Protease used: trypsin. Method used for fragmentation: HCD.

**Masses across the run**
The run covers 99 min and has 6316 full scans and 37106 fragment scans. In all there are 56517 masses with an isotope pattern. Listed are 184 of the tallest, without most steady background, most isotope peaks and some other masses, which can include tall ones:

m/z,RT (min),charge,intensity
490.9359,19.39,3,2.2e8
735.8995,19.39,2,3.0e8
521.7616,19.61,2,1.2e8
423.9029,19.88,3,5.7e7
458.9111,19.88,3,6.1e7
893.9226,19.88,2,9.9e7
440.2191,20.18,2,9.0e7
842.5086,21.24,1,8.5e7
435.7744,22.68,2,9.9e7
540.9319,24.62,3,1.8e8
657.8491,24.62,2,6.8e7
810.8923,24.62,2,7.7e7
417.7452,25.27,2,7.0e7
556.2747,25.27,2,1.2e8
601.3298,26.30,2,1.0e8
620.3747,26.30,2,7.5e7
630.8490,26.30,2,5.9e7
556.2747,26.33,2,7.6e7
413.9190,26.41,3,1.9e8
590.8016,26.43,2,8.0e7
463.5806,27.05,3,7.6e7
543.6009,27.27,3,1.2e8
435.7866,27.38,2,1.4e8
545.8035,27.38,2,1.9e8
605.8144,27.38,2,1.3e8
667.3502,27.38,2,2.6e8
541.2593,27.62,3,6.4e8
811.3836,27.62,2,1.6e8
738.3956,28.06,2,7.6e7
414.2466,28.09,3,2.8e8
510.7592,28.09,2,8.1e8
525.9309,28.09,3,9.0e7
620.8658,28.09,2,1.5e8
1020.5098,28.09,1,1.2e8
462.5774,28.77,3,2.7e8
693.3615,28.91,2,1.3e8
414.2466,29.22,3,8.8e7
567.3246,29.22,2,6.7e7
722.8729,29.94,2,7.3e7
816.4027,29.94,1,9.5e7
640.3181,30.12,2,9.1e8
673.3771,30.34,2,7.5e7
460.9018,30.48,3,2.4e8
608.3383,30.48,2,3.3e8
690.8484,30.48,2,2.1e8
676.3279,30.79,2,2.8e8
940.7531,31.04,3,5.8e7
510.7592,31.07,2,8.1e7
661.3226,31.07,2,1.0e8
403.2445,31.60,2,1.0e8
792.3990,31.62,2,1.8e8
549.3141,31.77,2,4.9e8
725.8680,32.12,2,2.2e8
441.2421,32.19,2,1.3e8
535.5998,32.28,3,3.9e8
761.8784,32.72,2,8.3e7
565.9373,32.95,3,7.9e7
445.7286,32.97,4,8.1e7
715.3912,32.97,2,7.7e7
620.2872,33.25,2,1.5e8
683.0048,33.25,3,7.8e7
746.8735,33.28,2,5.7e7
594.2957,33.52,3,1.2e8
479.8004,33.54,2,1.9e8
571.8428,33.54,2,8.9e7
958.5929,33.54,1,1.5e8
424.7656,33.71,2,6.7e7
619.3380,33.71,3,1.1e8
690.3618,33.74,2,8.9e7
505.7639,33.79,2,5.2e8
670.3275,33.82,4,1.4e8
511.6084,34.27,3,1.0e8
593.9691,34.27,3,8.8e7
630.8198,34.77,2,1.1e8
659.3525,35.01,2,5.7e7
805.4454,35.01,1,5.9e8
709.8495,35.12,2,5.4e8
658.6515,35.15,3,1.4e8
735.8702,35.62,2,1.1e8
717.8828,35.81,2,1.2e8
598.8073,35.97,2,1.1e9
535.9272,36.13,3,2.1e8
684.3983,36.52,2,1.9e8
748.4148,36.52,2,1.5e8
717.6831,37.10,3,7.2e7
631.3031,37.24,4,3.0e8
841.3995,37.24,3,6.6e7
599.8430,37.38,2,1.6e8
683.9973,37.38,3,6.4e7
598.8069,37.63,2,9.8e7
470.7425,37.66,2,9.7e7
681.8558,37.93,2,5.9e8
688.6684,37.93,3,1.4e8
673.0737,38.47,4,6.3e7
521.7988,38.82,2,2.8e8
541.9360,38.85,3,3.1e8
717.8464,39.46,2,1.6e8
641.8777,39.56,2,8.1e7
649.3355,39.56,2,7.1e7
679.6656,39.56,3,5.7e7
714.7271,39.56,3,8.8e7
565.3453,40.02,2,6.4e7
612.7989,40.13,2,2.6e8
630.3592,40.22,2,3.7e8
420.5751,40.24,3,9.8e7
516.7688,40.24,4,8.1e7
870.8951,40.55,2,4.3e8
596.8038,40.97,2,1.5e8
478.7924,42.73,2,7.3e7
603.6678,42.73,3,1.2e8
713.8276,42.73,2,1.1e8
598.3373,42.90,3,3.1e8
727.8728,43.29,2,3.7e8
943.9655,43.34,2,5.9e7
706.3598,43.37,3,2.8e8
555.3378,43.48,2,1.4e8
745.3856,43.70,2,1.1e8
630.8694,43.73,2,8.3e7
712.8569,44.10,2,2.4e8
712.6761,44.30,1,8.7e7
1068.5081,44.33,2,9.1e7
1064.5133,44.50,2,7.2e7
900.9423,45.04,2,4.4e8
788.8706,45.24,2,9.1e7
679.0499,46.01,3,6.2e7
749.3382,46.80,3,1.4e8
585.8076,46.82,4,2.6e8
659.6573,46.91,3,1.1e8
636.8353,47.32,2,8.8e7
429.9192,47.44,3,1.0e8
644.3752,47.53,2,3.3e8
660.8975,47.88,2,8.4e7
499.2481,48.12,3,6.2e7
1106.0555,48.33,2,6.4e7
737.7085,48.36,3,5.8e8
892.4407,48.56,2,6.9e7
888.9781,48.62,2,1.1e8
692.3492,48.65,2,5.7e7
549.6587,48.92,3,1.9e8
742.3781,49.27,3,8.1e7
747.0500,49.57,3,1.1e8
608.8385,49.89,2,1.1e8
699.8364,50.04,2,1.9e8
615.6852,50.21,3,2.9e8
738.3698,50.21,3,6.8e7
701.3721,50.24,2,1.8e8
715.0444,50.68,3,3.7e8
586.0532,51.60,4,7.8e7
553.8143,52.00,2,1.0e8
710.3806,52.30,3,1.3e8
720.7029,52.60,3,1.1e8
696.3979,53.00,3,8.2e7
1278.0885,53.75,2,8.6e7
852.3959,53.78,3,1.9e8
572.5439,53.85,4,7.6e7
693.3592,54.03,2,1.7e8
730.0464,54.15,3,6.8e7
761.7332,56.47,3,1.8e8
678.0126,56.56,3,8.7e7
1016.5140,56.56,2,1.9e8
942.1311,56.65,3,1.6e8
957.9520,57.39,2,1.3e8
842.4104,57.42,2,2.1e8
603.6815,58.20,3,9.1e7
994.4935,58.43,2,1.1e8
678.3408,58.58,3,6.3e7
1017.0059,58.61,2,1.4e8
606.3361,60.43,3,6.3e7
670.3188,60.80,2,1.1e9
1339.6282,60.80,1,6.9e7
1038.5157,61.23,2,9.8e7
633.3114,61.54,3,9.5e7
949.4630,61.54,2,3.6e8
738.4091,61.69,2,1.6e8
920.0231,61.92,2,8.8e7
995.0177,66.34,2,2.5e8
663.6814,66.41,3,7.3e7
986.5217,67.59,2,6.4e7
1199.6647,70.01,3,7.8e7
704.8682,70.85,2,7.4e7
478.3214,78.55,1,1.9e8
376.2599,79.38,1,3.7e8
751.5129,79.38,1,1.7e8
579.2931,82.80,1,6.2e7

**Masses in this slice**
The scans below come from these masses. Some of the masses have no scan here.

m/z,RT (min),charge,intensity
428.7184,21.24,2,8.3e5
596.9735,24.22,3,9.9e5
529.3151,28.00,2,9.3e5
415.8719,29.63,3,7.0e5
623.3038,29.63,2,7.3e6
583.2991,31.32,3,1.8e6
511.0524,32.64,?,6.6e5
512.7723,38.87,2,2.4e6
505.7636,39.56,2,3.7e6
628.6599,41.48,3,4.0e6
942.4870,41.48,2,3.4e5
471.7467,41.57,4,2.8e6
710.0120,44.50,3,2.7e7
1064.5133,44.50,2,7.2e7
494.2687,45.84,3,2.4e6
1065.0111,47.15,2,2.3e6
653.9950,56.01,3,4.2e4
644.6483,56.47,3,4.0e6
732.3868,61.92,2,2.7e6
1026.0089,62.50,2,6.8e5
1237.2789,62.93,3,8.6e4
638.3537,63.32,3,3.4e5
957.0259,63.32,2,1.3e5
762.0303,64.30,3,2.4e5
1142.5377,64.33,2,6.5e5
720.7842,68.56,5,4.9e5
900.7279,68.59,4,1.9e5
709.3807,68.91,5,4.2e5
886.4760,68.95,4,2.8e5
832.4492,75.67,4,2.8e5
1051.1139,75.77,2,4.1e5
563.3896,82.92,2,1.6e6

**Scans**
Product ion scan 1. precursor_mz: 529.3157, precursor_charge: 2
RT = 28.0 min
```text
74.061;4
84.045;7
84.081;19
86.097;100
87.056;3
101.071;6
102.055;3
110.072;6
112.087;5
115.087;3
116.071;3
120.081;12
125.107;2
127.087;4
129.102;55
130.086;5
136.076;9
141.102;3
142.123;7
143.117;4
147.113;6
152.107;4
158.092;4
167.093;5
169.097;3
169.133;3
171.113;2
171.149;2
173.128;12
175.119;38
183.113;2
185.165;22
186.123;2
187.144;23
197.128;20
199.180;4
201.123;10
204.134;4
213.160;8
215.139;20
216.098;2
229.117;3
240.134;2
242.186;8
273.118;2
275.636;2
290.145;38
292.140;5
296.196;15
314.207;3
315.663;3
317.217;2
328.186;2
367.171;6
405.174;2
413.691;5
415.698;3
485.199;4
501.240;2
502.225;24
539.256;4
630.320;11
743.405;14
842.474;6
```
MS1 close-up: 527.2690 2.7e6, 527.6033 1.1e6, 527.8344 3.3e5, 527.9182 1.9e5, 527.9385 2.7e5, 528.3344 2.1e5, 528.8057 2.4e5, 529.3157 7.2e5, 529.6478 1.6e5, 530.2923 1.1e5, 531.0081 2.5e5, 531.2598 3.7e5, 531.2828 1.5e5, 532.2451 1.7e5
Annotated peaks: y1 at 147.113 | y2 at 204.134 | y3 at 317.217 | b2 at 213.160 | y1-H2O at 129.102 | y1-NH3 at 130.086 | y2-H2O at 186.123 | a2 at 185.165 | a3 at 314.207 | Imm-E-H2O at 84.045 | Imm-K-NH3 at 84.081 | Imm-L/I at 86.097 | Imm-Q at 101.071 | Imm-E at 102.055
Assignment: IVEIASQLGK
P(correct): 90%

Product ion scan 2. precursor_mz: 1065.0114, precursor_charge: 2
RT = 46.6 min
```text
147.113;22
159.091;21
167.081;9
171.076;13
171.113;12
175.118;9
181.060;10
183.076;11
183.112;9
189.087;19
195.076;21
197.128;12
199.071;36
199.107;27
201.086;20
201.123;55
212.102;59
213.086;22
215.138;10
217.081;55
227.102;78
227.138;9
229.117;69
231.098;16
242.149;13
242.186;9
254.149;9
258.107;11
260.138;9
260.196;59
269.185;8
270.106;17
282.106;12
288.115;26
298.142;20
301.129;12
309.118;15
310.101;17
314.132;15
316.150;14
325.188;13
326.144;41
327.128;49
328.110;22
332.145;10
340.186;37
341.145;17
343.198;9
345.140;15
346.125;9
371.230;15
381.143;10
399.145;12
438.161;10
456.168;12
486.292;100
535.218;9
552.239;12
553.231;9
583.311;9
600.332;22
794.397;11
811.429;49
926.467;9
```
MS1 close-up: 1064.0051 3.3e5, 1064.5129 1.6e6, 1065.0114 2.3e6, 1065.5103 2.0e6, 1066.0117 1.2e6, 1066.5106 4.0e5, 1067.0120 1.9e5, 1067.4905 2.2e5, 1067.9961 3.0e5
Annotated peaks: y1 at 147.113 | y2 at 260.196 | y4 at 486.292 | y5 at 600.332 | y7 at 811.429 | b2 at 229.117 | b3 at 316.150 | y2-H2O at 242.186 | y3-H2O at 371.230 | y5-NH3 at 583.311 | y7-NH3 at 794.397 | b3-H2O at 298.142 | a2 at 201.123 | AGL internal at 242.149 | EAG internal at 258.107 | TET-H2O internal at 314.132 | PNN internal at 326.144 | N(deam)PN internal at 327.128 | ESE-H2O internal at 328.110 | TET internal at 332.145 | PEL internal at 340.186 | NPE internal at 341.145 | AGLT internal at 343.198 | SEAG internal at 345.140 | ESE internal at 346.125 | PNNPE internal at 552.239 | Imm-W at 159.091
Assignment: VESEAGLTETWN(deam)PNNPELK
P(correct): 45%
Lower-ranked matches: VESEAGLTETWNPNNPELK at M+1 (40%)

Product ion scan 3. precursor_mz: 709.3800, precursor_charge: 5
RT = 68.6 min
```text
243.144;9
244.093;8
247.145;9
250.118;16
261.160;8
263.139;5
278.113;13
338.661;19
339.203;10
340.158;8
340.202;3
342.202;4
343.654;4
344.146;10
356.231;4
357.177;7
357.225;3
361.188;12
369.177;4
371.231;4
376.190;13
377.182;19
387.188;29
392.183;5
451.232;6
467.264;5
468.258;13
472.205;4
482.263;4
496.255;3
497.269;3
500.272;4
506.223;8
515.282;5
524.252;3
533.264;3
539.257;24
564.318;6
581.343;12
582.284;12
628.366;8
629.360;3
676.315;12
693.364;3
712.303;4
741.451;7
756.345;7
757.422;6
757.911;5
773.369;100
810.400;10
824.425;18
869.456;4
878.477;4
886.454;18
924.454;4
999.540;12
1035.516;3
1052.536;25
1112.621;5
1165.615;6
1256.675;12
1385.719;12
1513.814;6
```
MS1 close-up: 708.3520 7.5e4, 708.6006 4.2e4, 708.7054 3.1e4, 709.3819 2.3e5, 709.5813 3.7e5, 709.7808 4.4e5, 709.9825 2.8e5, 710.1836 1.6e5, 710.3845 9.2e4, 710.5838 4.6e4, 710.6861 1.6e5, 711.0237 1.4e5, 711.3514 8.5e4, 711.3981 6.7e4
Annotated peaks: y3 at 376.190 | y4 at 539.257 | y5 at 676.315 | y5(2+) at 338.661 | y6 at 773.369 | y6(2+) at 387.188 | y7 at 886.454 | y8 at 999.540 | y8(2+) at 500.272 | y9 at 1112.621 | y11 at 1256.675 | y12 at 1385.719 | y12(2+) at 693.364 | y13 at 1513.814 | y15(2+) at 878.477 | y22(3+) at 869.456 | b2 at 243.144 | b3 at 340.202 | b4 at 468.258 | b5 at 581.343 | b7 at 824.425 | b9 at 1052.536 | b10 at 1165.615 | y6-NH3 at 756.345 | b4-NH3 at 451.232 | b5-NH3 at 564.318 | b9-NH3 at 1035.516 | QD internal at 244.093 | FV internal at 247.145 | NY-CO internal at 250.118 | IF internal at 261.160 | YV internal at 263.139 | NY internal at 278.113 | PQL internal at 339.203 | LDI internal at 342.202 | DLD internal at 344.146 | LQD internal at 357.177 | FVN internal at 361.188 | EIK internal at 371.231 | VNY internal at 377.182 | YVE internal at 392.183 | PQLQ internal at 467.264 | QDLD internal at 472.205 | NYVE internal at 506.223 | FVNY internal at 524.252 | PQLQD internal at 582.284
Assignment: KNPQLQDLDIFVNYVEIKEGSLLLPHYNSR
P(correct): 99%

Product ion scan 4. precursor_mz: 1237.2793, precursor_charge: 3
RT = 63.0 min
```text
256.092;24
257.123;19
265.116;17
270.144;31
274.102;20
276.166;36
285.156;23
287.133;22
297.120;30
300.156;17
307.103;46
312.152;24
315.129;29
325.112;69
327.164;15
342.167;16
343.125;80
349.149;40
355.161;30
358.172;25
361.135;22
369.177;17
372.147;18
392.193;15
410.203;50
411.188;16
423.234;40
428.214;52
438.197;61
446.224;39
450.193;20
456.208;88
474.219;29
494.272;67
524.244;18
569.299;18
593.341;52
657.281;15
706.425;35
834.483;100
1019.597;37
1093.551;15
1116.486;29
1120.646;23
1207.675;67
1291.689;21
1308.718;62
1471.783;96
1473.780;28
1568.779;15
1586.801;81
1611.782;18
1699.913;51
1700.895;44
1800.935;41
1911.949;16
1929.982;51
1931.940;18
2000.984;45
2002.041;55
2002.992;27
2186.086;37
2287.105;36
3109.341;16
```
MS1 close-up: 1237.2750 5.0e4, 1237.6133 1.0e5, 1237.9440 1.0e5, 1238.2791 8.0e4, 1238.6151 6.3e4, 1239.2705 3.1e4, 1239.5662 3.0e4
Annotated peaks: y2 at 276.166 | y3 at 423.234 | y4 at 494.272 | y5 at 593.341 | y6 at 706.425 | y8 at 834.483 | y9 at 1019.597 | y10 at 1120.646 | y11 at 1207.675 | y12 at 1308.718 | y13 at 1471.783 | y14 at 1586.801 | y15 at 1699.913 | y16 at 1800.935 | y17 at 1929.982 | y20 at 2186.086 | y20(2+) at 1093.551 | b3 at 274.102 | b4 at 361.135 | b5 at 474.219 | y12-NH3 at 1291.689 | y14-H2O at 1568.779 | y17-H2O at 1911.949 | b3-H2O at 256.092 | b4-H2O at 343.125 | b5-H2O at 456.208 | b6-H2O at 569.299 | a5 at 446.224 | GQA internal at 257.123 | YT internal at 265.116 | VNA internal at 285.156 | TGQ internal at 287.133 | NAY internal at 349.149 | TGQA internal at 358.172
Assignment: EGSSIINSTSVNAYTGQAETLDYTSTK(cam)GAIVAFTR
P(correct): 75%

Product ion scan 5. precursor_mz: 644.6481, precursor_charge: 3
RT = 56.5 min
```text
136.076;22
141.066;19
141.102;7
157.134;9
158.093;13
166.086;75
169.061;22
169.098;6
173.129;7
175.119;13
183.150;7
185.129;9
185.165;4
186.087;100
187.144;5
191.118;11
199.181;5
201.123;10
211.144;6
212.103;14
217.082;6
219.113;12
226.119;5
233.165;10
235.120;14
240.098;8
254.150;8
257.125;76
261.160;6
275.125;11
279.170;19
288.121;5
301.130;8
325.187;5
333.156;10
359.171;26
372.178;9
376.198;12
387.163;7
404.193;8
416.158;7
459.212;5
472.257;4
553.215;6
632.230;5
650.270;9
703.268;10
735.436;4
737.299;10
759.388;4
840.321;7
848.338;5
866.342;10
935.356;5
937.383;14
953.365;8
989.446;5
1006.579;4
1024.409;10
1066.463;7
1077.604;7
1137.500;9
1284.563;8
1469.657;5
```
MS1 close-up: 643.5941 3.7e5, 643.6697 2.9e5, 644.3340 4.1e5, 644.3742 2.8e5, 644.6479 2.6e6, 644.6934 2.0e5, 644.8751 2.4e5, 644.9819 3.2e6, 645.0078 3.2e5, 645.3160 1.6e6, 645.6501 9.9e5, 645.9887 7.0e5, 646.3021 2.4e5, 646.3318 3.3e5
Annotated peaks: y1 at 166.086 | y2 at 279.170 | b2 at 186.087 | b3 at 257.125 | b4 at 404.193 | b13 at 1469.657 | y2-H2O at 261.160 | b2-NH3 at 169.061 | b3-NH3 at 240.098 | b4-NH3 at 387.163 | a2 at 158.093 | a4 at 376.198 | AI-CO internal at 157.134 | LS-CO internal at 173.129 | AI internal at 185.129 | AF-CO internal at 191.118 | LS internal at 201.123 | SE internal at 217.082 | AF internal at 219.113 | PH internal at 235.120 | HH internal at 275.125 | SEA internal at 288.121 | HY internal at 301.130 | NAF internal at 333.156 | PHH internal at 372.178 | HYD internal at 416.158 | SPHH internal at 459.212 | HHYD internal at 553.215 | PHHYD internal at 650.270 | PHHYDS internal at 737.299 | Imm-Y at 136.076
Assignment: ANAFLSPHHYDSEAILF
P(correct): 90%

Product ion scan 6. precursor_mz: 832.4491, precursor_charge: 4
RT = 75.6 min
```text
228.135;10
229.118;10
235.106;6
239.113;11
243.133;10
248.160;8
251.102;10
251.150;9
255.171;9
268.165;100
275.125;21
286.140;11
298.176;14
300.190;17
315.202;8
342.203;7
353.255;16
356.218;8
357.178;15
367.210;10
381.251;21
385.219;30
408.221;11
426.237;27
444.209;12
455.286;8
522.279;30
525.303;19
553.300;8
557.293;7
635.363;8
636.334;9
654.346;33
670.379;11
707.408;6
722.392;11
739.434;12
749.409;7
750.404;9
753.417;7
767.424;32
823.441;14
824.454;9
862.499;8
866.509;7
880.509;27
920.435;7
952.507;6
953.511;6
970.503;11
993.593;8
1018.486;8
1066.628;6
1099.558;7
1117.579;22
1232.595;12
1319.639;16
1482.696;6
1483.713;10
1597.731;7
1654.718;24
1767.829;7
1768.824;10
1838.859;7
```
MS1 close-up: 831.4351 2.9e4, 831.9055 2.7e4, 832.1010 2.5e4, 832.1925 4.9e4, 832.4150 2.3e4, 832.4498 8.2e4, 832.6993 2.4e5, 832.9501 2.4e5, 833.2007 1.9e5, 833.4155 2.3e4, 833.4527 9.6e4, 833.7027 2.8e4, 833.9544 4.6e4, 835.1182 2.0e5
Annotated peaks: y2 at 248.160 | y3 at 385.219 | y4 at 522.279 | y5 at 635.363 | y6 at 722.392 | y7 at 823.441 | y8 at 970.503 | y9 at 1117.579 | y10 at 1232.595 | y11 at 1319.639 | y12 at 1482.696 | y13 at 1597.731 | y14 at 1654.718 | y15 at 1767.829 | y16 at 1838.859 | b3 at 300.190 | b9 at 953.511 | b10 at 1066.628 | y3-H2O at 367.210 | y8-H2O at 952.507 | y9-H2O at 1099.558 | b7-H2O at 707.408 | PVA internal at 268.165 | IGD internal at 286.140 | PLS internal at 298.176 | VEL internal at 342.203 | ELL internal at 356.218 | QVE internal at 357.178 | LPVA internal at 381.251 | SQVE internal at 444.209 | VELL internal at 455.286 | PLSQV internal at 525.303 | PVAIGD internal at 553.300 | PLSQVE internal at 654.346 | y15 M+1 at 1768.824
Assignment: SLVPLSQVELLLPVAIGDYSDFFTSLHHTK
P(correct): 99%

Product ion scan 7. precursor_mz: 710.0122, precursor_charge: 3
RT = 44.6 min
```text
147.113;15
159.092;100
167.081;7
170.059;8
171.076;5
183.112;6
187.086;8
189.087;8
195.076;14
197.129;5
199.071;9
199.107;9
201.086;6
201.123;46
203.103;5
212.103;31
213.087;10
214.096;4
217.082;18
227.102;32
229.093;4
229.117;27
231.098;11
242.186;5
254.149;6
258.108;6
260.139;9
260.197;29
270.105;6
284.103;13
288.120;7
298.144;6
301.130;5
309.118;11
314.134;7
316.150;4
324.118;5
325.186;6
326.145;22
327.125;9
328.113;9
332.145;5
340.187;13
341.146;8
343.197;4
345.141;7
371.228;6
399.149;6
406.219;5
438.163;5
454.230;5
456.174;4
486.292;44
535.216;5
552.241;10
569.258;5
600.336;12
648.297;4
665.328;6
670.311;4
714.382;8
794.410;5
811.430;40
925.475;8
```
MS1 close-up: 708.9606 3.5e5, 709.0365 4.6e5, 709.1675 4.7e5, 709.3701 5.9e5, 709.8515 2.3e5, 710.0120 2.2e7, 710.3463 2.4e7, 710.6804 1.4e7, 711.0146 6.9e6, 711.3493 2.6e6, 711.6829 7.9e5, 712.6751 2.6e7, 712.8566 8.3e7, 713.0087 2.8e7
Annotated peaks: y1 at 147.113 | y2 at 260.197 | y4 at 486.292 | y5 at 600.336 | y6 at 714.382 | y7 at 811.430 | y7(2+) at 406.219 | y8 at 925.475 | b2 at 229.117 | b3 at 316.150 | y2-H2O at 242.186 | y3-H2O at 371.228 | y7-NH3 at 794.410 | y8-H2O(2+) at 454.230 | a2 at 201.123 | ES-CO internal at 189.087 | ES-H2O internal at 199.071 | PE-CO internal at 199.107 | EA internal at 201.086 | TE-CO internal at 203.103 | NP internal at 212.103 | TE-H2O internal at 213.087 | ES internal at 217.082 | PE internal at 227.102 | NN internal at 229.093 | TE internal at 231.098 | EAG internal at 258.108 | SEA internal at 288.120 | WN internal at 301.130 | TET-H2O internal at 314.134 | NPN internal at 326.145 | TET internal at 332.145 | PEL internal at 340.187 | NPE internal at 341.146 | AGLT internal at 343.197 | SEAG internal at 345.141 | PNNPE internal at 552.241 | PNNPEL internal at 665.328 | Imm-W at 159.092
Assignment: VESEAGLTETWNPNNPELK
P(correct): 99%

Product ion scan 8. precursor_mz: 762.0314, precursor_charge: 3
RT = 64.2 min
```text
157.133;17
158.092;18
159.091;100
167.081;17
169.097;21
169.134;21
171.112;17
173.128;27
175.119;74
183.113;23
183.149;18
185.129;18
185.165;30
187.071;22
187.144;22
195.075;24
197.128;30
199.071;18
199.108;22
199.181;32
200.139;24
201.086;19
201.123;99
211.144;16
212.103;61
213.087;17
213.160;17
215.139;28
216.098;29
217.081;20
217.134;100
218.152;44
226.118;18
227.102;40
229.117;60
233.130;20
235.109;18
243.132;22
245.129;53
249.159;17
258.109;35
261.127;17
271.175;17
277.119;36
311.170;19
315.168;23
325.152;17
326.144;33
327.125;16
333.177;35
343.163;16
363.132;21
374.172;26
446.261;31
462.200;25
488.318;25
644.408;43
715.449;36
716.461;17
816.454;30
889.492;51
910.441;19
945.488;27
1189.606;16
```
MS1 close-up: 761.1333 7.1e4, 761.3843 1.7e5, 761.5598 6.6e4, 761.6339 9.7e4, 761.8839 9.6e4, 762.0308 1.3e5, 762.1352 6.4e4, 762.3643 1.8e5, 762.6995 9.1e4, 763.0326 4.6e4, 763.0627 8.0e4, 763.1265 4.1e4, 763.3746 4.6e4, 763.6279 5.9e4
Annotated peaks: y2 at 218.152 | y3 at 333.177 | y4 at 446.261 | y8 at 816.454 | y9 at 945.488 | y11 at 1189.606 | b3 at 315.168 | b4 at 462.200 | y2-H2O at 200.139 | y2-NH3 at 201.123 | y5-H2O(2+) at 271.175 | b2-H2O at 169.097
Assignment: VSQM(ox)IEDFEPFEGEALLDAK
P(correct): 90%

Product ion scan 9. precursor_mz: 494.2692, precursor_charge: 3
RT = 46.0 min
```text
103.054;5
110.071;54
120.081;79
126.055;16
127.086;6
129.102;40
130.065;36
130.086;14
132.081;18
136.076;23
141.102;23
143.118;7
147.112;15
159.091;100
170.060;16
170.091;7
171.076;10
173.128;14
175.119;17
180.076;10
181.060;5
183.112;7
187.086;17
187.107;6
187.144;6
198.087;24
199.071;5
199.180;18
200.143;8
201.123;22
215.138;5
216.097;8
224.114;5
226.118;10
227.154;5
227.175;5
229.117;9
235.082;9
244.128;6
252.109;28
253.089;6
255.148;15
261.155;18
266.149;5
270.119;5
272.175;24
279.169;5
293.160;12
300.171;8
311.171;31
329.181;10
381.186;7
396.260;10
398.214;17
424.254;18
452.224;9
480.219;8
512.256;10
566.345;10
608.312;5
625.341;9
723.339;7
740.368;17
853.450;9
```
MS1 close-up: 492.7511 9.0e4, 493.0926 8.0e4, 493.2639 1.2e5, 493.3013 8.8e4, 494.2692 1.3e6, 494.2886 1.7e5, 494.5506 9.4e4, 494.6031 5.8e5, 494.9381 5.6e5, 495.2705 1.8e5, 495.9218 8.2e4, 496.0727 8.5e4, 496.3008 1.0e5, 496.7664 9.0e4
Annotated peaks: y1 at 147.112 | y2 at 261.155 | y3 at 398.214 | y4 at 512.256 | y5 at 625.341 | y6 at 740.368 | y7 at 853.450 | b2 at 216.097 | b3 at 329.181 | y1-H2O at 129.102 | y1-NH3 at 130.086 | y2-NH3 at 244.128 | y3-NH3 at 381.186 | y5-NH3 at 608.312 | y6-NH3 at 723.339 | b2-H2O at 198.087 | b2-NH3 at 199.071 | b3-H2O at 311.171 | b4-H2O at 424.254 | DLNH internal at 480.219 | Imm-H at 110.071 | Imm-W at 159.091
Assignment: QSLIWLDLNHNK
P(correct): 99%

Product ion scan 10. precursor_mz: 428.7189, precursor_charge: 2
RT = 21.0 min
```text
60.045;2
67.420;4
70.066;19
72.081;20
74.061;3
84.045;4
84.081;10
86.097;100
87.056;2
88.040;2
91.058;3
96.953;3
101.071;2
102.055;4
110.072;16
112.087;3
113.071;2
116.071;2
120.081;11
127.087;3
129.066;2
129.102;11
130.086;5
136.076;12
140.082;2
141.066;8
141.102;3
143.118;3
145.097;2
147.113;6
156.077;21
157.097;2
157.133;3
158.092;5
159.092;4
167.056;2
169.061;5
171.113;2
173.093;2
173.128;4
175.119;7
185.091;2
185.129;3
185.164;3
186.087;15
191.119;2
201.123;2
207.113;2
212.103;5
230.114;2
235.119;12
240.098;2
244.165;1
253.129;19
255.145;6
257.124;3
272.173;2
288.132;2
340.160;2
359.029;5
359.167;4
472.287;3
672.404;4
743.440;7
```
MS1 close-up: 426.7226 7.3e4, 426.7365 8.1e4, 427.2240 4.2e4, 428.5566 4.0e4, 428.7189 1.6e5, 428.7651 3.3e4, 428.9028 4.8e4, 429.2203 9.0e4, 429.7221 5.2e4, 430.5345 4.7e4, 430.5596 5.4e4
Annotated peaks: y1 at 156.077 | y2 at 253.129 | y3 at 340.160 | b2 at 186.087 | b3 at 257.124 | y2-H2O at 235.119 | b2-NH3 at 169.061 | b3-NH3 at 240.098 | a2 at 158.092 | SP-CO internal at 157.097 | LS-CO internal at 173.128 | SP internal at 185.091 | LS internal at 201.123 | Imm-S at 60.045 | Imm-P at 70.066 | Imm-L/I at 86.097 | Imm-N at 87.056 | Imm-H at 110.072 | Imm-F at 120.081
Assignment: ANAFLSPH
P(correct): 95%

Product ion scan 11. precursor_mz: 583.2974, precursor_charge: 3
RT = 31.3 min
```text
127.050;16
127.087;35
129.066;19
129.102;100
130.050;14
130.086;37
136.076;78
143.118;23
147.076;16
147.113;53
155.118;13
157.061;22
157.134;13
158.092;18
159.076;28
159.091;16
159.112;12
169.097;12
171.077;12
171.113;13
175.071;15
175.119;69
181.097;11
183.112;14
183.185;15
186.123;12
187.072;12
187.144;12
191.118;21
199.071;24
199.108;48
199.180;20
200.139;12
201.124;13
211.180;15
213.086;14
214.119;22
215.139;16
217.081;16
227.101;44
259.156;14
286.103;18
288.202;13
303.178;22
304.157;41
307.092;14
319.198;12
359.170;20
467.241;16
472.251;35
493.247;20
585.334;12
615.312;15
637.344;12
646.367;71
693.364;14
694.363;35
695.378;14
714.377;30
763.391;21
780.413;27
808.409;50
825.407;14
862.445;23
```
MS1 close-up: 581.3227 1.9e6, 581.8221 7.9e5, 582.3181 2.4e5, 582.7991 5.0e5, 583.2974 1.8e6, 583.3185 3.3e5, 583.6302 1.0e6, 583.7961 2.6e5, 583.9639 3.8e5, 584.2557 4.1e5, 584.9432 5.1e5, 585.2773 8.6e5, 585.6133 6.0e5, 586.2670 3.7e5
Annotated peaks: y1 at 147.113 | y5 at 615.312 | y6 at 714.377 | b3 at 467.241 | b5 at 637.344 | b6 at 694.363 | b7 at 808.409 | y1-H2O at 129.102 | y1-NH3 at 130.086 | y7-H2O at 825.407 | a7 at 780.413 | Imm-Y at 136.076
Assignment: RFYLGGNPEVEH(ox)SVK
P(correct): 70%

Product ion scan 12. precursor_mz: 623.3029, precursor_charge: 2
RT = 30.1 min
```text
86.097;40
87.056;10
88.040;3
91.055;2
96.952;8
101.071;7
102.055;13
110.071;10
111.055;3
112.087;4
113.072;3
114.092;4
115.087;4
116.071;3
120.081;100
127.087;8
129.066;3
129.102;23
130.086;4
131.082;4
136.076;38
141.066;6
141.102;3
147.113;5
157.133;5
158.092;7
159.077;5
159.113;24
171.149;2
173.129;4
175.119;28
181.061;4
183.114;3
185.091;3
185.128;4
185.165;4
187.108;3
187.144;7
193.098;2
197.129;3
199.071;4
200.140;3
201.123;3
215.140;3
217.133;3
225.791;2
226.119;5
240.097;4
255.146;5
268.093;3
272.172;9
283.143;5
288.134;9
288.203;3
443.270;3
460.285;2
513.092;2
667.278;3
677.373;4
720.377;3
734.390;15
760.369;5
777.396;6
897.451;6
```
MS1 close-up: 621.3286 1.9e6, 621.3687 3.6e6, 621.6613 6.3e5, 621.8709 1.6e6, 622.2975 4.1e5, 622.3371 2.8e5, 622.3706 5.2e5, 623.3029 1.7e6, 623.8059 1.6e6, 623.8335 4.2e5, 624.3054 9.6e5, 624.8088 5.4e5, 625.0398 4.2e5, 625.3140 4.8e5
Annotated peaks: y1 at 175.119 | y2 at 272.172 | y3 at 443.270 | y5 at 720.377 | y6 at 777.396 | b2 at 159.077 | y1-NH3 at 158.092 | y2-NH3 at 255.146 | y6-NH3 at 760.369 | b2-H2O at 141.066 | b3-H2O at 288.134 | a2 at 131.082 | Imm-N at 87.056 | Imm-R-NH3 at 112.087 | Imm-F at 120.081 | Imm-Y at 136.076
Assignment: GTFYGNYK(carb)PR
P(correct): 90%

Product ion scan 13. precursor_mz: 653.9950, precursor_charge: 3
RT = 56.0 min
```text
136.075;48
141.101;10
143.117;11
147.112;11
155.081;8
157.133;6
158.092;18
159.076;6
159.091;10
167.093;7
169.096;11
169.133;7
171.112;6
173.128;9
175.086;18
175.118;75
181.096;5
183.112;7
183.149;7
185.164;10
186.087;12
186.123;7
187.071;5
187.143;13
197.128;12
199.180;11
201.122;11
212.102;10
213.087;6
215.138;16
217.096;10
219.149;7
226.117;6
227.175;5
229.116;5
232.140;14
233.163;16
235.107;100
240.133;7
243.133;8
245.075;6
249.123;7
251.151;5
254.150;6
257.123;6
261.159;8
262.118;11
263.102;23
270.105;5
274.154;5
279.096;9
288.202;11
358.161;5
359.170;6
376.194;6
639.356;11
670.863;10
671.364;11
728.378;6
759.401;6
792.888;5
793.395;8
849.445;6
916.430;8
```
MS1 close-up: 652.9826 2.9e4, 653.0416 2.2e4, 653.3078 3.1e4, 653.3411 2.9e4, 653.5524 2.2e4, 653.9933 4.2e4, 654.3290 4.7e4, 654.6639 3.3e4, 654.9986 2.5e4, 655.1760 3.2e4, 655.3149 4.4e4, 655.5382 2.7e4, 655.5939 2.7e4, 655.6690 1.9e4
Annotated peaks: y1 at 175.118 | y5 at 639.356 | y11(2+) at 670.863 | y12(2+) at 728.378 | y13(2+) at 792.888 | y14(2+) at 849.445 | b2 at 263.102 | b3 at 376.194 | y1-NH3 at 158.092 | a2 at 235.107 | LED internal at 358.161 | y11(2+) M+1 at 671.364 | y13(2+) M+1 at 793.395
Assignment: DFLEDAFNVNRHIVDR
P(correct): 90%

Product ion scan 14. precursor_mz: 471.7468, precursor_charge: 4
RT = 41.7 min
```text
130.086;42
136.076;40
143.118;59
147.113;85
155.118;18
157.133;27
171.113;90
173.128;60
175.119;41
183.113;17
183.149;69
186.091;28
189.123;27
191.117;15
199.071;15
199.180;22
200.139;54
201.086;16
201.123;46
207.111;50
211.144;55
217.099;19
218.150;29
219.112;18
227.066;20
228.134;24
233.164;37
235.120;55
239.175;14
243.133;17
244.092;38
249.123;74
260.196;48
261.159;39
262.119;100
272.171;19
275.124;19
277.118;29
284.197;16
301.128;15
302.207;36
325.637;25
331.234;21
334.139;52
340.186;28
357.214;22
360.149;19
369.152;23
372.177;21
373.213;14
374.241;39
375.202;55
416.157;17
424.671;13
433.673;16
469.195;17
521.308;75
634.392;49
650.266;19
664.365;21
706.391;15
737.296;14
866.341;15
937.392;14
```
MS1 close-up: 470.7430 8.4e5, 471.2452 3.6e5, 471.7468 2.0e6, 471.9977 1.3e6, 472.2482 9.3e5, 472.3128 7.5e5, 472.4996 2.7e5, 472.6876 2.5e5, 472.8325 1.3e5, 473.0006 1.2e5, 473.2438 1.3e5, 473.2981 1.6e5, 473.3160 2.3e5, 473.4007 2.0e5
Annotated peaks: y1 at 147.113 | y2 at 260.196 | y3 at 374.241 | y4 at 521.308 | y4(2+) at 261.159 | y5 at 634.392 | b2 at 201.123 | y1-NH3 at 130.086 | y3-NH3 at 357.214 | b2-H2O at 183.113 | a2 at 173.128 | PHH internal at 372.177 | LFN internal at 375.202 | HYD internal at 416.157 | PHHYD internal at 650.266 | PHHYDS internal at 737.296 | Imm-Y at 136.076
Assignment: LSPHHYDSEAILFNIK
P(correct): 90%

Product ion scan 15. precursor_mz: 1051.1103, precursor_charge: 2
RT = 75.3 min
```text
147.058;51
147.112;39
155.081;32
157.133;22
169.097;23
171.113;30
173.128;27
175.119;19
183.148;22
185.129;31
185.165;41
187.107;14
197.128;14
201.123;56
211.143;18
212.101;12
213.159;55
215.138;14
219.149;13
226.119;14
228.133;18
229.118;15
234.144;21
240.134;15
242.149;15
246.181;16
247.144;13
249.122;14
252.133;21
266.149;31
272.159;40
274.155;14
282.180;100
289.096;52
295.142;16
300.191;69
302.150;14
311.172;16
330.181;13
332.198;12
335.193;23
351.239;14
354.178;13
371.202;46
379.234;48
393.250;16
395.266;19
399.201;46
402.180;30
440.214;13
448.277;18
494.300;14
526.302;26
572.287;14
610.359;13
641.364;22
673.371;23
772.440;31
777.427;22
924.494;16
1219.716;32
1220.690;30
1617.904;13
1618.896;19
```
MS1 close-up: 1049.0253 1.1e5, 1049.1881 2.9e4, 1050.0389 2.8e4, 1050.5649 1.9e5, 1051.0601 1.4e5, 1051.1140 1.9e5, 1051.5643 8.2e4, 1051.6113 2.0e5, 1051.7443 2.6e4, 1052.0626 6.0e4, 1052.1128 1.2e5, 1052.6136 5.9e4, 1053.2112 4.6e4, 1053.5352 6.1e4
Annotated peaks: y1 at 147.112 | y2 at 234.144 | y3 at 335.193 | y4 at 448.277 | y11 at 1219.716 | y11(2+) at 610.359 | y15 at 1617.904 | b2 at 213.159 | b3 at 300.191 | b3-H2O at 282.180 | b4-H2O at 395.266 | a2 at 185.165 | PPG internal at 252.133 | APP internal at 266.149 | SIA internal at 272.159 | PGF internal at 302.150 | AIF internal at 332.198 | IAPP internal at 379.234 | PPGF internal at 399.201 | PPAIF internal at 526.302 | PPAIFF internal at 673.371 | y15 M+1 at 1618.896
Assignment: IVSIAPPGFPPAIFFVLTSK
P(correct): 90%

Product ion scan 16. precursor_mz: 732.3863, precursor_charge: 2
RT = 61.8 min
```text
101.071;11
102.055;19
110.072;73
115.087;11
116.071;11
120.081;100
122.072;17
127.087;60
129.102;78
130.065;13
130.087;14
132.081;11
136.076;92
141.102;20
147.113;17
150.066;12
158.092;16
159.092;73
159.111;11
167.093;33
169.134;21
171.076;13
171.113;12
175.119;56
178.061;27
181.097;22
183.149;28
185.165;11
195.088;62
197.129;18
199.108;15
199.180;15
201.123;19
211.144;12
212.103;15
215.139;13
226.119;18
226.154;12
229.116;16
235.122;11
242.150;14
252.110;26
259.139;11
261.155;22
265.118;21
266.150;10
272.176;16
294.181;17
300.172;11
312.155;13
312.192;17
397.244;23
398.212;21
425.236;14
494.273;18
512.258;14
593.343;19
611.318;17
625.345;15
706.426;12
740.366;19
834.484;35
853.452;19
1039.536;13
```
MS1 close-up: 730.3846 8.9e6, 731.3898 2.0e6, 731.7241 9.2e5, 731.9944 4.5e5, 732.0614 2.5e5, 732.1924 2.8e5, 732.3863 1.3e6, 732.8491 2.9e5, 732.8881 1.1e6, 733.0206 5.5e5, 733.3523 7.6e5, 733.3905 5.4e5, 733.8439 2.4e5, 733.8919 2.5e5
Against scan 9, this peptide measures about 17.03 Da lighter. Shared peaks include scan 9's y1, y2, y3, y4, y5, y6 and y7. Moved by the same mass: scan 9's b3 to 312.155.
Annotated peaks: y1 at 147.113 | y2 at 261.155 | y3 at 398.212 | y4 at 512.258 | y5 at 625.345 | y6 at 740.366 | y7 at 853.452 | y8 at 1039.536 | b3 at 312.155 | b4 at 425.236 | b5 at 611.318 | y1-H2O at 129.102 | y1-NH3 at 130.087 | a2 at 171.076 | a4 at 397.244 | Imm-Q at 101.071 | Imm-H at 110.072 | Imm-W at 159.092
Assignment: (pyro)-QSLIWLDLNHNK
P(correct): 99%

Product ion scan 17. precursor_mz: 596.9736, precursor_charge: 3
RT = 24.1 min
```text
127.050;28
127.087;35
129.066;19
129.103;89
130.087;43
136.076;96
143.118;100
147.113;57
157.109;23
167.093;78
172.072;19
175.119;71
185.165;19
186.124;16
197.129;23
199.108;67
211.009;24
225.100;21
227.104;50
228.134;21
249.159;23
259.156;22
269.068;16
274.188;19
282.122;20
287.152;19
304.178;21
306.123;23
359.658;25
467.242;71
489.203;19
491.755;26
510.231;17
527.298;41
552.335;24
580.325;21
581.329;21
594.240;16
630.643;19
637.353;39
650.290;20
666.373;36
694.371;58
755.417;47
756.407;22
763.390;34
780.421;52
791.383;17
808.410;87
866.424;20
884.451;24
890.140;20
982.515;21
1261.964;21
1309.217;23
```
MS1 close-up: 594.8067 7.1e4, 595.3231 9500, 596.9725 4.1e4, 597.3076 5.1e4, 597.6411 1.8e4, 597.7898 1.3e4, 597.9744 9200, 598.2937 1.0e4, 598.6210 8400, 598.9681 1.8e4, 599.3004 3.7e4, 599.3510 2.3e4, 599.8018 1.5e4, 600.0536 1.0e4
Annotated peaks: y1 at 147.113 | y4 at 527.298 | y6 at 755.417 | y7 at 884.451 | b2 at 304.178 | b3 at 467.242 | b4 at 580.325 | b5 at 637.353 | b6 at 694.371 | b7 at 808.410 | y1-H2O at 129.103 | y1-NH3 at 130.087 | y7-H2O at 866.424 | b2-NH3 at 287.152 | b7-NH3 at 791.383 | a4 at 552.335 | a6 at 666.373 | a7 at 780.421 | LGG internal at 228.134 | VEH(cam)S internal at 510.231 | Imm-Y at 136.076
Assignment: RFYLGGNPEVEH(cam)SVK
P(correct): 70%

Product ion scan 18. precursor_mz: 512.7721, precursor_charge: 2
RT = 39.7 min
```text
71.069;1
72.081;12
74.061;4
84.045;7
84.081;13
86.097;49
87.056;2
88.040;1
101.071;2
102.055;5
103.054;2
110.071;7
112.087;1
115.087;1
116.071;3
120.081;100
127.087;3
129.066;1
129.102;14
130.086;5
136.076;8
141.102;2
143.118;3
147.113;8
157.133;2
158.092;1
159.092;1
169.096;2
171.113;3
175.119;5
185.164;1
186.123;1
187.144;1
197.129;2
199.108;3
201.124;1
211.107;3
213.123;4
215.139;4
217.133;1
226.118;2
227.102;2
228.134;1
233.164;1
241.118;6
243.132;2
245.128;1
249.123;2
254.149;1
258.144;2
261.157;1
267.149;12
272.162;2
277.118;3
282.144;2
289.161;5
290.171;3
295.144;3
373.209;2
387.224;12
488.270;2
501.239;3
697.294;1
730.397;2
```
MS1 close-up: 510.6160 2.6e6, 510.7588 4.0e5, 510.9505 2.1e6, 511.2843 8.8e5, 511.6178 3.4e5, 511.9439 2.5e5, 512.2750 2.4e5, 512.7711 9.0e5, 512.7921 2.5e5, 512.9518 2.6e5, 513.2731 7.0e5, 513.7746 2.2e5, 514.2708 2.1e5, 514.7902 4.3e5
Annotated peaks: y1 at 147.113 | y2 at 290.171 | y3 at 387.224 | y4 at 488.270 | y6 at 730.397 | b2 at 295.144 | y1-H2O at 129.102 | y1-NH3 at 130.086 | y2-H2O at 272.162 | a2 at 267.149 | TP-CO internal at 171.113 | LT-CO internal at 187.144 | LT-H2O internal at 197.129 | TP internal at 199.108 | PE(me)-CO internal at 213.123 | LT internal at 215.139 | PE(me) internal at 241.118 | EL internal at 243.132 | FE-CO internal at 249.123 | FE internal at 277.118 | Imm-T at 74.061 | Imm-E-H2O at 84.045 | Imm-K-NH3 at 84.081 | Imm-L/I at 86.097 | Imm-E at 102.055 | Imm-F at 120.081
Assignment: FFELTPE(me)K
P(correct): 30%
Lower-ranked matches: FFEITPE(me)K (30%)

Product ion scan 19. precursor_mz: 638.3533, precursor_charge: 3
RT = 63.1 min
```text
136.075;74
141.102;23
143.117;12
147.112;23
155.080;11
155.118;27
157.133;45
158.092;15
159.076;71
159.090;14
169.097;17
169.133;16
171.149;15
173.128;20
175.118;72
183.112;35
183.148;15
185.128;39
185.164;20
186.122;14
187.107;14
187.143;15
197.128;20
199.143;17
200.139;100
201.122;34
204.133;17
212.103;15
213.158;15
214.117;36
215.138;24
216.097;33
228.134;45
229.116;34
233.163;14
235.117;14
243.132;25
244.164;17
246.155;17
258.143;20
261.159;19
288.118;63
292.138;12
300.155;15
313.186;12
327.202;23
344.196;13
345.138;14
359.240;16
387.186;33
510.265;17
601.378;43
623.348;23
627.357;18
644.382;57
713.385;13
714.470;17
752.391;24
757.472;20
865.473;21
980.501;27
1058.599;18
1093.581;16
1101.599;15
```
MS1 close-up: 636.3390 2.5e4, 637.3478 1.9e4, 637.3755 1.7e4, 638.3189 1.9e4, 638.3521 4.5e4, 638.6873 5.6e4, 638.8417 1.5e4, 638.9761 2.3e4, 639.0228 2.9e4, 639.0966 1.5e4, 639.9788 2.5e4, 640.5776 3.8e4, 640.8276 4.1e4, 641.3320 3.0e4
Annotated peaks: y1 at 175.118 | y2 at 246.155 | y3 at 359.240 | y6 at 644.382 | y7 at 757.472 | y10 at 1101.599 | b2 at 159.076 | b3 at 288.118 | b4 at 387.186 | b7 at 713.385 | y1-NH3 at 158.092 | y6-NH3 at 627.357 | LGG internal at 228.134 | AEV internal at 300.155 | VVN internal at 313.186 | VNI internal at 327.202 | SQE internal at 345.138
Assignment: SAEVVNIVSQELGGK(carb)IAR
P(correct): 90%

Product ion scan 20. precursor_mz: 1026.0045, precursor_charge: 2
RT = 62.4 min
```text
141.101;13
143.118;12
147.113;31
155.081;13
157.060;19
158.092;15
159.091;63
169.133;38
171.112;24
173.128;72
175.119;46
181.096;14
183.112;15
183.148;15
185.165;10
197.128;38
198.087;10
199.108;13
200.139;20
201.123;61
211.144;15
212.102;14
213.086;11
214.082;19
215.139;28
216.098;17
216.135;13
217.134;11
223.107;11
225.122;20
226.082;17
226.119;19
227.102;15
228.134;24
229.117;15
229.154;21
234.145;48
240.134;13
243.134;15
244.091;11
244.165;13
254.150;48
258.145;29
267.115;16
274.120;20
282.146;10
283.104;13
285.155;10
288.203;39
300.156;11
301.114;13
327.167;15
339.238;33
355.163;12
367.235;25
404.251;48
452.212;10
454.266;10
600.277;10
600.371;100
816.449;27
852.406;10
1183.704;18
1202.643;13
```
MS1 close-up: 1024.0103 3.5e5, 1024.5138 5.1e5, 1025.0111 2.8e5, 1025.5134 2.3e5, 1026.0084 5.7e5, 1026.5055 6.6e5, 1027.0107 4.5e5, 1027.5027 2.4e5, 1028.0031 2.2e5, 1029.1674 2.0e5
Annotated peaks: y1 at 147.113 | y2 at 234.145 | y4 at 404.251 | y6 at 600.371 | y8 at 816.449 | y11 at 1202.643 | b2 at 201.123 | b3 at 258.145 | y2-H2O at 216.135 | b2-H2O at 183.112 | b3-H2O at 240.134 | b4-H2O at 327.167 | a2 at 173.128 | PVG internal at 254.150 | PVGI internal at 367.235 | PVGIS internal at 454.266 | Imm-W at 159.091
Assignment: SLGSSSSGWSWISEPVGISK
P(correct): 90%

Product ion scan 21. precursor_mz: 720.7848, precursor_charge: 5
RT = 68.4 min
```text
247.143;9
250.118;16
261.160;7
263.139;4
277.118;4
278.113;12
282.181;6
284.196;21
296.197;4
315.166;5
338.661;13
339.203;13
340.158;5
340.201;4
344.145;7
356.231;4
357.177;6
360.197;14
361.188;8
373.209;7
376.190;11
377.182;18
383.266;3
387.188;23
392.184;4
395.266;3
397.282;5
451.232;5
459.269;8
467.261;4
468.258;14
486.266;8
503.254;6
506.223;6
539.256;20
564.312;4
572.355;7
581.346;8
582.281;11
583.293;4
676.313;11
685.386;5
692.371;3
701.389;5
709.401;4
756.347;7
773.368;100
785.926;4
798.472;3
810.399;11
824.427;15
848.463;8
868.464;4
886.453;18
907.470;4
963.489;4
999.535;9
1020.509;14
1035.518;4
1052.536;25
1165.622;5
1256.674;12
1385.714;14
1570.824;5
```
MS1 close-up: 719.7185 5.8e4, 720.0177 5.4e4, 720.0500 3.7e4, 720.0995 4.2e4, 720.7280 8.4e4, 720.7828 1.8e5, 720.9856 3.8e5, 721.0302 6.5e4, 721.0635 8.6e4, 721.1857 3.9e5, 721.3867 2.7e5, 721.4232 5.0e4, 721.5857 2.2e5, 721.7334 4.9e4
Against scan 3, the neutral mass is about 57.02 Da heavier. The peaks in common include scan 3's y5, y5(2+), y6, y6(2+), y7, y8, y11 and y12. Shifted by that mass: that scan's y13 to 1570.824.
Annotated peaks: y3 at 376.190 | y4 at 539.256 | y5 at 676.313 | y5(2+) at 338.661 | y6 at 773.368 | y6(2+) at 387.188 | y7 at 886.453 | y8 at 999.535 | y11 at 1256.674 | y12 at 1385.714 | y13 at 1570.824 | y13(2+) at 785.926 | y17(3+) at 692.371 | b3 at 340.201 | b4 at 468.258 | b5 at 581.346 | b6 at 709.401 | b7 at 824.427 | b9 at 1052.536 | b10 at 1165.622 | y6-NH3 at 756.347 | b4-NH3 at 451.232 | b5-NH3 at 564.312 | b9-NH3 at 1035.518 | FV internal at 247.143 | NY-CO internal at 250.118 | IF internal at 261.160 | YV internal at 263.139 | NY internal at 278.113 | K(cam)E internal at 315.166 | PQL internal at 339.203 | DLD internal at 344.145 | LQD internal at 357.177 | FVN internal at 361.188 | VNY internal at 377.182 | YVE internal at 392.184 | PQLQ internal at 467.261 | NYVE internal at 506.223
Assignment: KNPQLQDLDIFVNYVEIK(cam)EGSLLLPHYNSR
P(correct): 85%

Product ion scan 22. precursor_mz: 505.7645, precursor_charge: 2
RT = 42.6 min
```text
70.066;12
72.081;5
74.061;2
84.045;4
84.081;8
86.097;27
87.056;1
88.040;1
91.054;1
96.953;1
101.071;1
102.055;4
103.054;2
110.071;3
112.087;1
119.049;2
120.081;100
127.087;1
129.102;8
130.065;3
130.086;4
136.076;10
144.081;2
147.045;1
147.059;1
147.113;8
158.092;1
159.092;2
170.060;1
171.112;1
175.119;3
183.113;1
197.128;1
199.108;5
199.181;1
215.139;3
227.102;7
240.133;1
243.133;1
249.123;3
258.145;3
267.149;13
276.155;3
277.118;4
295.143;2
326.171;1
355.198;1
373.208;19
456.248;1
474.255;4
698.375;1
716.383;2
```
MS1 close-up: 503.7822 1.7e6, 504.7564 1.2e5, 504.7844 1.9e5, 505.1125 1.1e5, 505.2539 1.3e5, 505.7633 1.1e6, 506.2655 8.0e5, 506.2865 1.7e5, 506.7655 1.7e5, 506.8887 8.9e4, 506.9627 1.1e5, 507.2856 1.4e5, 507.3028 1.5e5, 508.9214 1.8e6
Annotated peaks: y1 at 147.113 | y2 at 276.155 | y3 at 373.208 | y4 at 474.255 | y6 at 716.383 | b2 at 295.143 | y1-H2O at 129.102 | y1-NH3 at 130.086 | y2-H2O at 258.145 | y3-H2O at 355.198 | y4-H2O at 456.248 | y6-H2O at 698.375 | a2 at 267.149 | TP-CO internal at 171.112 | IT-H2O internal at 197.128 | TP internal at 199.108 | IT internal at 215.139 | PE internal at 227.102 | EI internal at 243.133 | FE-CO internal at 249.123 | FE internal at 277.118 | Imm-P at 70.066 | Imm-T at 74.061 | Imm-E-H2O at 84.045 | Imm-K-NH3 at 84.081 | Imm-L/I at 86.097 | Imm-E at 102.055 | Imm-F at 120.081
Assignment: FFEITPEK
P(correct): 80%
Lower-ranked matches: FFELTPEK (15%)

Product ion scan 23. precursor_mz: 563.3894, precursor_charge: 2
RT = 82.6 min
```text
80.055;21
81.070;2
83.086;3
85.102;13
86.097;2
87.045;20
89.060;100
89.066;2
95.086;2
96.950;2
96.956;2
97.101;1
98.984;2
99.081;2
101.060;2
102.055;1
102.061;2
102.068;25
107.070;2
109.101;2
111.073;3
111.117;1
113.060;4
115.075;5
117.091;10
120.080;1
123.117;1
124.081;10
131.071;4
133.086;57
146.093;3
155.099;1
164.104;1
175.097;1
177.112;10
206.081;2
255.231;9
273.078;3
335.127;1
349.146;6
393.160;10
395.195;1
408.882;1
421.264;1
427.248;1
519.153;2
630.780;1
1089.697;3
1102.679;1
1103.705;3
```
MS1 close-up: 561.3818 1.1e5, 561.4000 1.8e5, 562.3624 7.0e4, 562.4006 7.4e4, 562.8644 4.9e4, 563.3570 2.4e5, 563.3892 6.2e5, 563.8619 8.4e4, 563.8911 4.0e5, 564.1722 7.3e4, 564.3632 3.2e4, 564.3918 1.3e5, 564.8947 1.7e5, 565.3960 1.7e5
Annotated peaks: no ion series assigned
Assignment: none found

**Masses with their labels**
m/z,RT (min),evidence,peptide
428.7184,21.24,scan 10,ANAFLSPH
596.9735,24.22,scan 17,RFYLGGNPEVEH(cam)SVK (uncertain)
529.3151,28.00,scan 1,IVEIASQLGK
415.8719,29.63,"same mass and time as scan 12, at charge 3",GTFYGNYK(carb)PR
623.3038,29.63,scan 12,GTFYGNYK(carb)PR
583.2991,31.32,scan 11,RFYLGGNPEVEH(ox)SVK (uncertain)
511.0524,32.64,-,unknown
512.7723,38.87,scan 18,FFELTPE(me)K (only a guess)
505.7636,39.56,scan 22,FFEITPEK (I or L uncertain)
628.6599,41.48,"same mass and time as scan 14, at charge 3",LSPHHYDSEAILFNIK
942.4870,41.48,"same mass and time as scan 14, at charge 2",LSPHHYDSEAILFNIK
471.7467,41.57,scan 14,LSPHHYDSEAILFNIK
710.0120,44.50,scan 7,VESEAGLTETWNPNNPELK
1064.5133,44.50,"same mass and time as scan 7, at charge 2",VESEAGLTETWNPNNPELK
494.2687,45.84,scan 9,QSLIWLDLNHNK
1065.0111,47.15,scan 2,VESEAGLTETWN(deam)PNNPELK (uncertain)
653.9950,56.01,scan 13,DFLEDAFNVNRHIVDR
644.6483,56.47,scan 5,ANAFLSPHHYDSEAILF
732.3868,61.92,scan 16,(pyro)-QSLIWLDLNHNK
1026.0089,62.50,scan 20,SLGSSSSGWSWISEPVGISK
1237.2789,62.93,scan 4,EGSSIINSTSVNAYTGQAETLDYTSTK(cam)GAIVAFTR (uncertain)
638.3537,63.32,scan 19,SAEVVNIVSQELGGK(carb)IAR
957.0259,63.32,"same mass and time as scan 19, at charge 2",SAEVVNIVSQELGGK(carb)IAR
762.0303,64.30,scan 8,VSQM(ox)IEDFEPFEGEALLDAK
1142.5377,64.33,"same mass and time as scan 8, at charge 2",VSQM(ox)IEDFEPFEGEALLDAK
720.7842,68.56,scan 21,KNPQLQDLDIFVNYVEIK(cam)EGSLLLPHYNSR
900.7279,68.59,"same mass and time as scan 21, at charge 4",KNPQLQDLDIFVNYVEIK(cam)EGSLLLPHYNSR
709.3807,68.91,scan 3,KNPQLQDLDIFVNYVEIKEGSLLLPHYNSR
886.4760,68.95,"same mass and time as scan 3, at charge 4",KNPQLQDLDIFVNYVEIKEGSLLLPHYNSR
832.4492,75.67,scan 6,SLVPLSQVELLLPVAIGDYSDFFTSLHHTK
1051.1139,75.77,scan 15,IVSIAPPGFPPAIFFVLTSK
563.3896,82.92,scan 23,unknown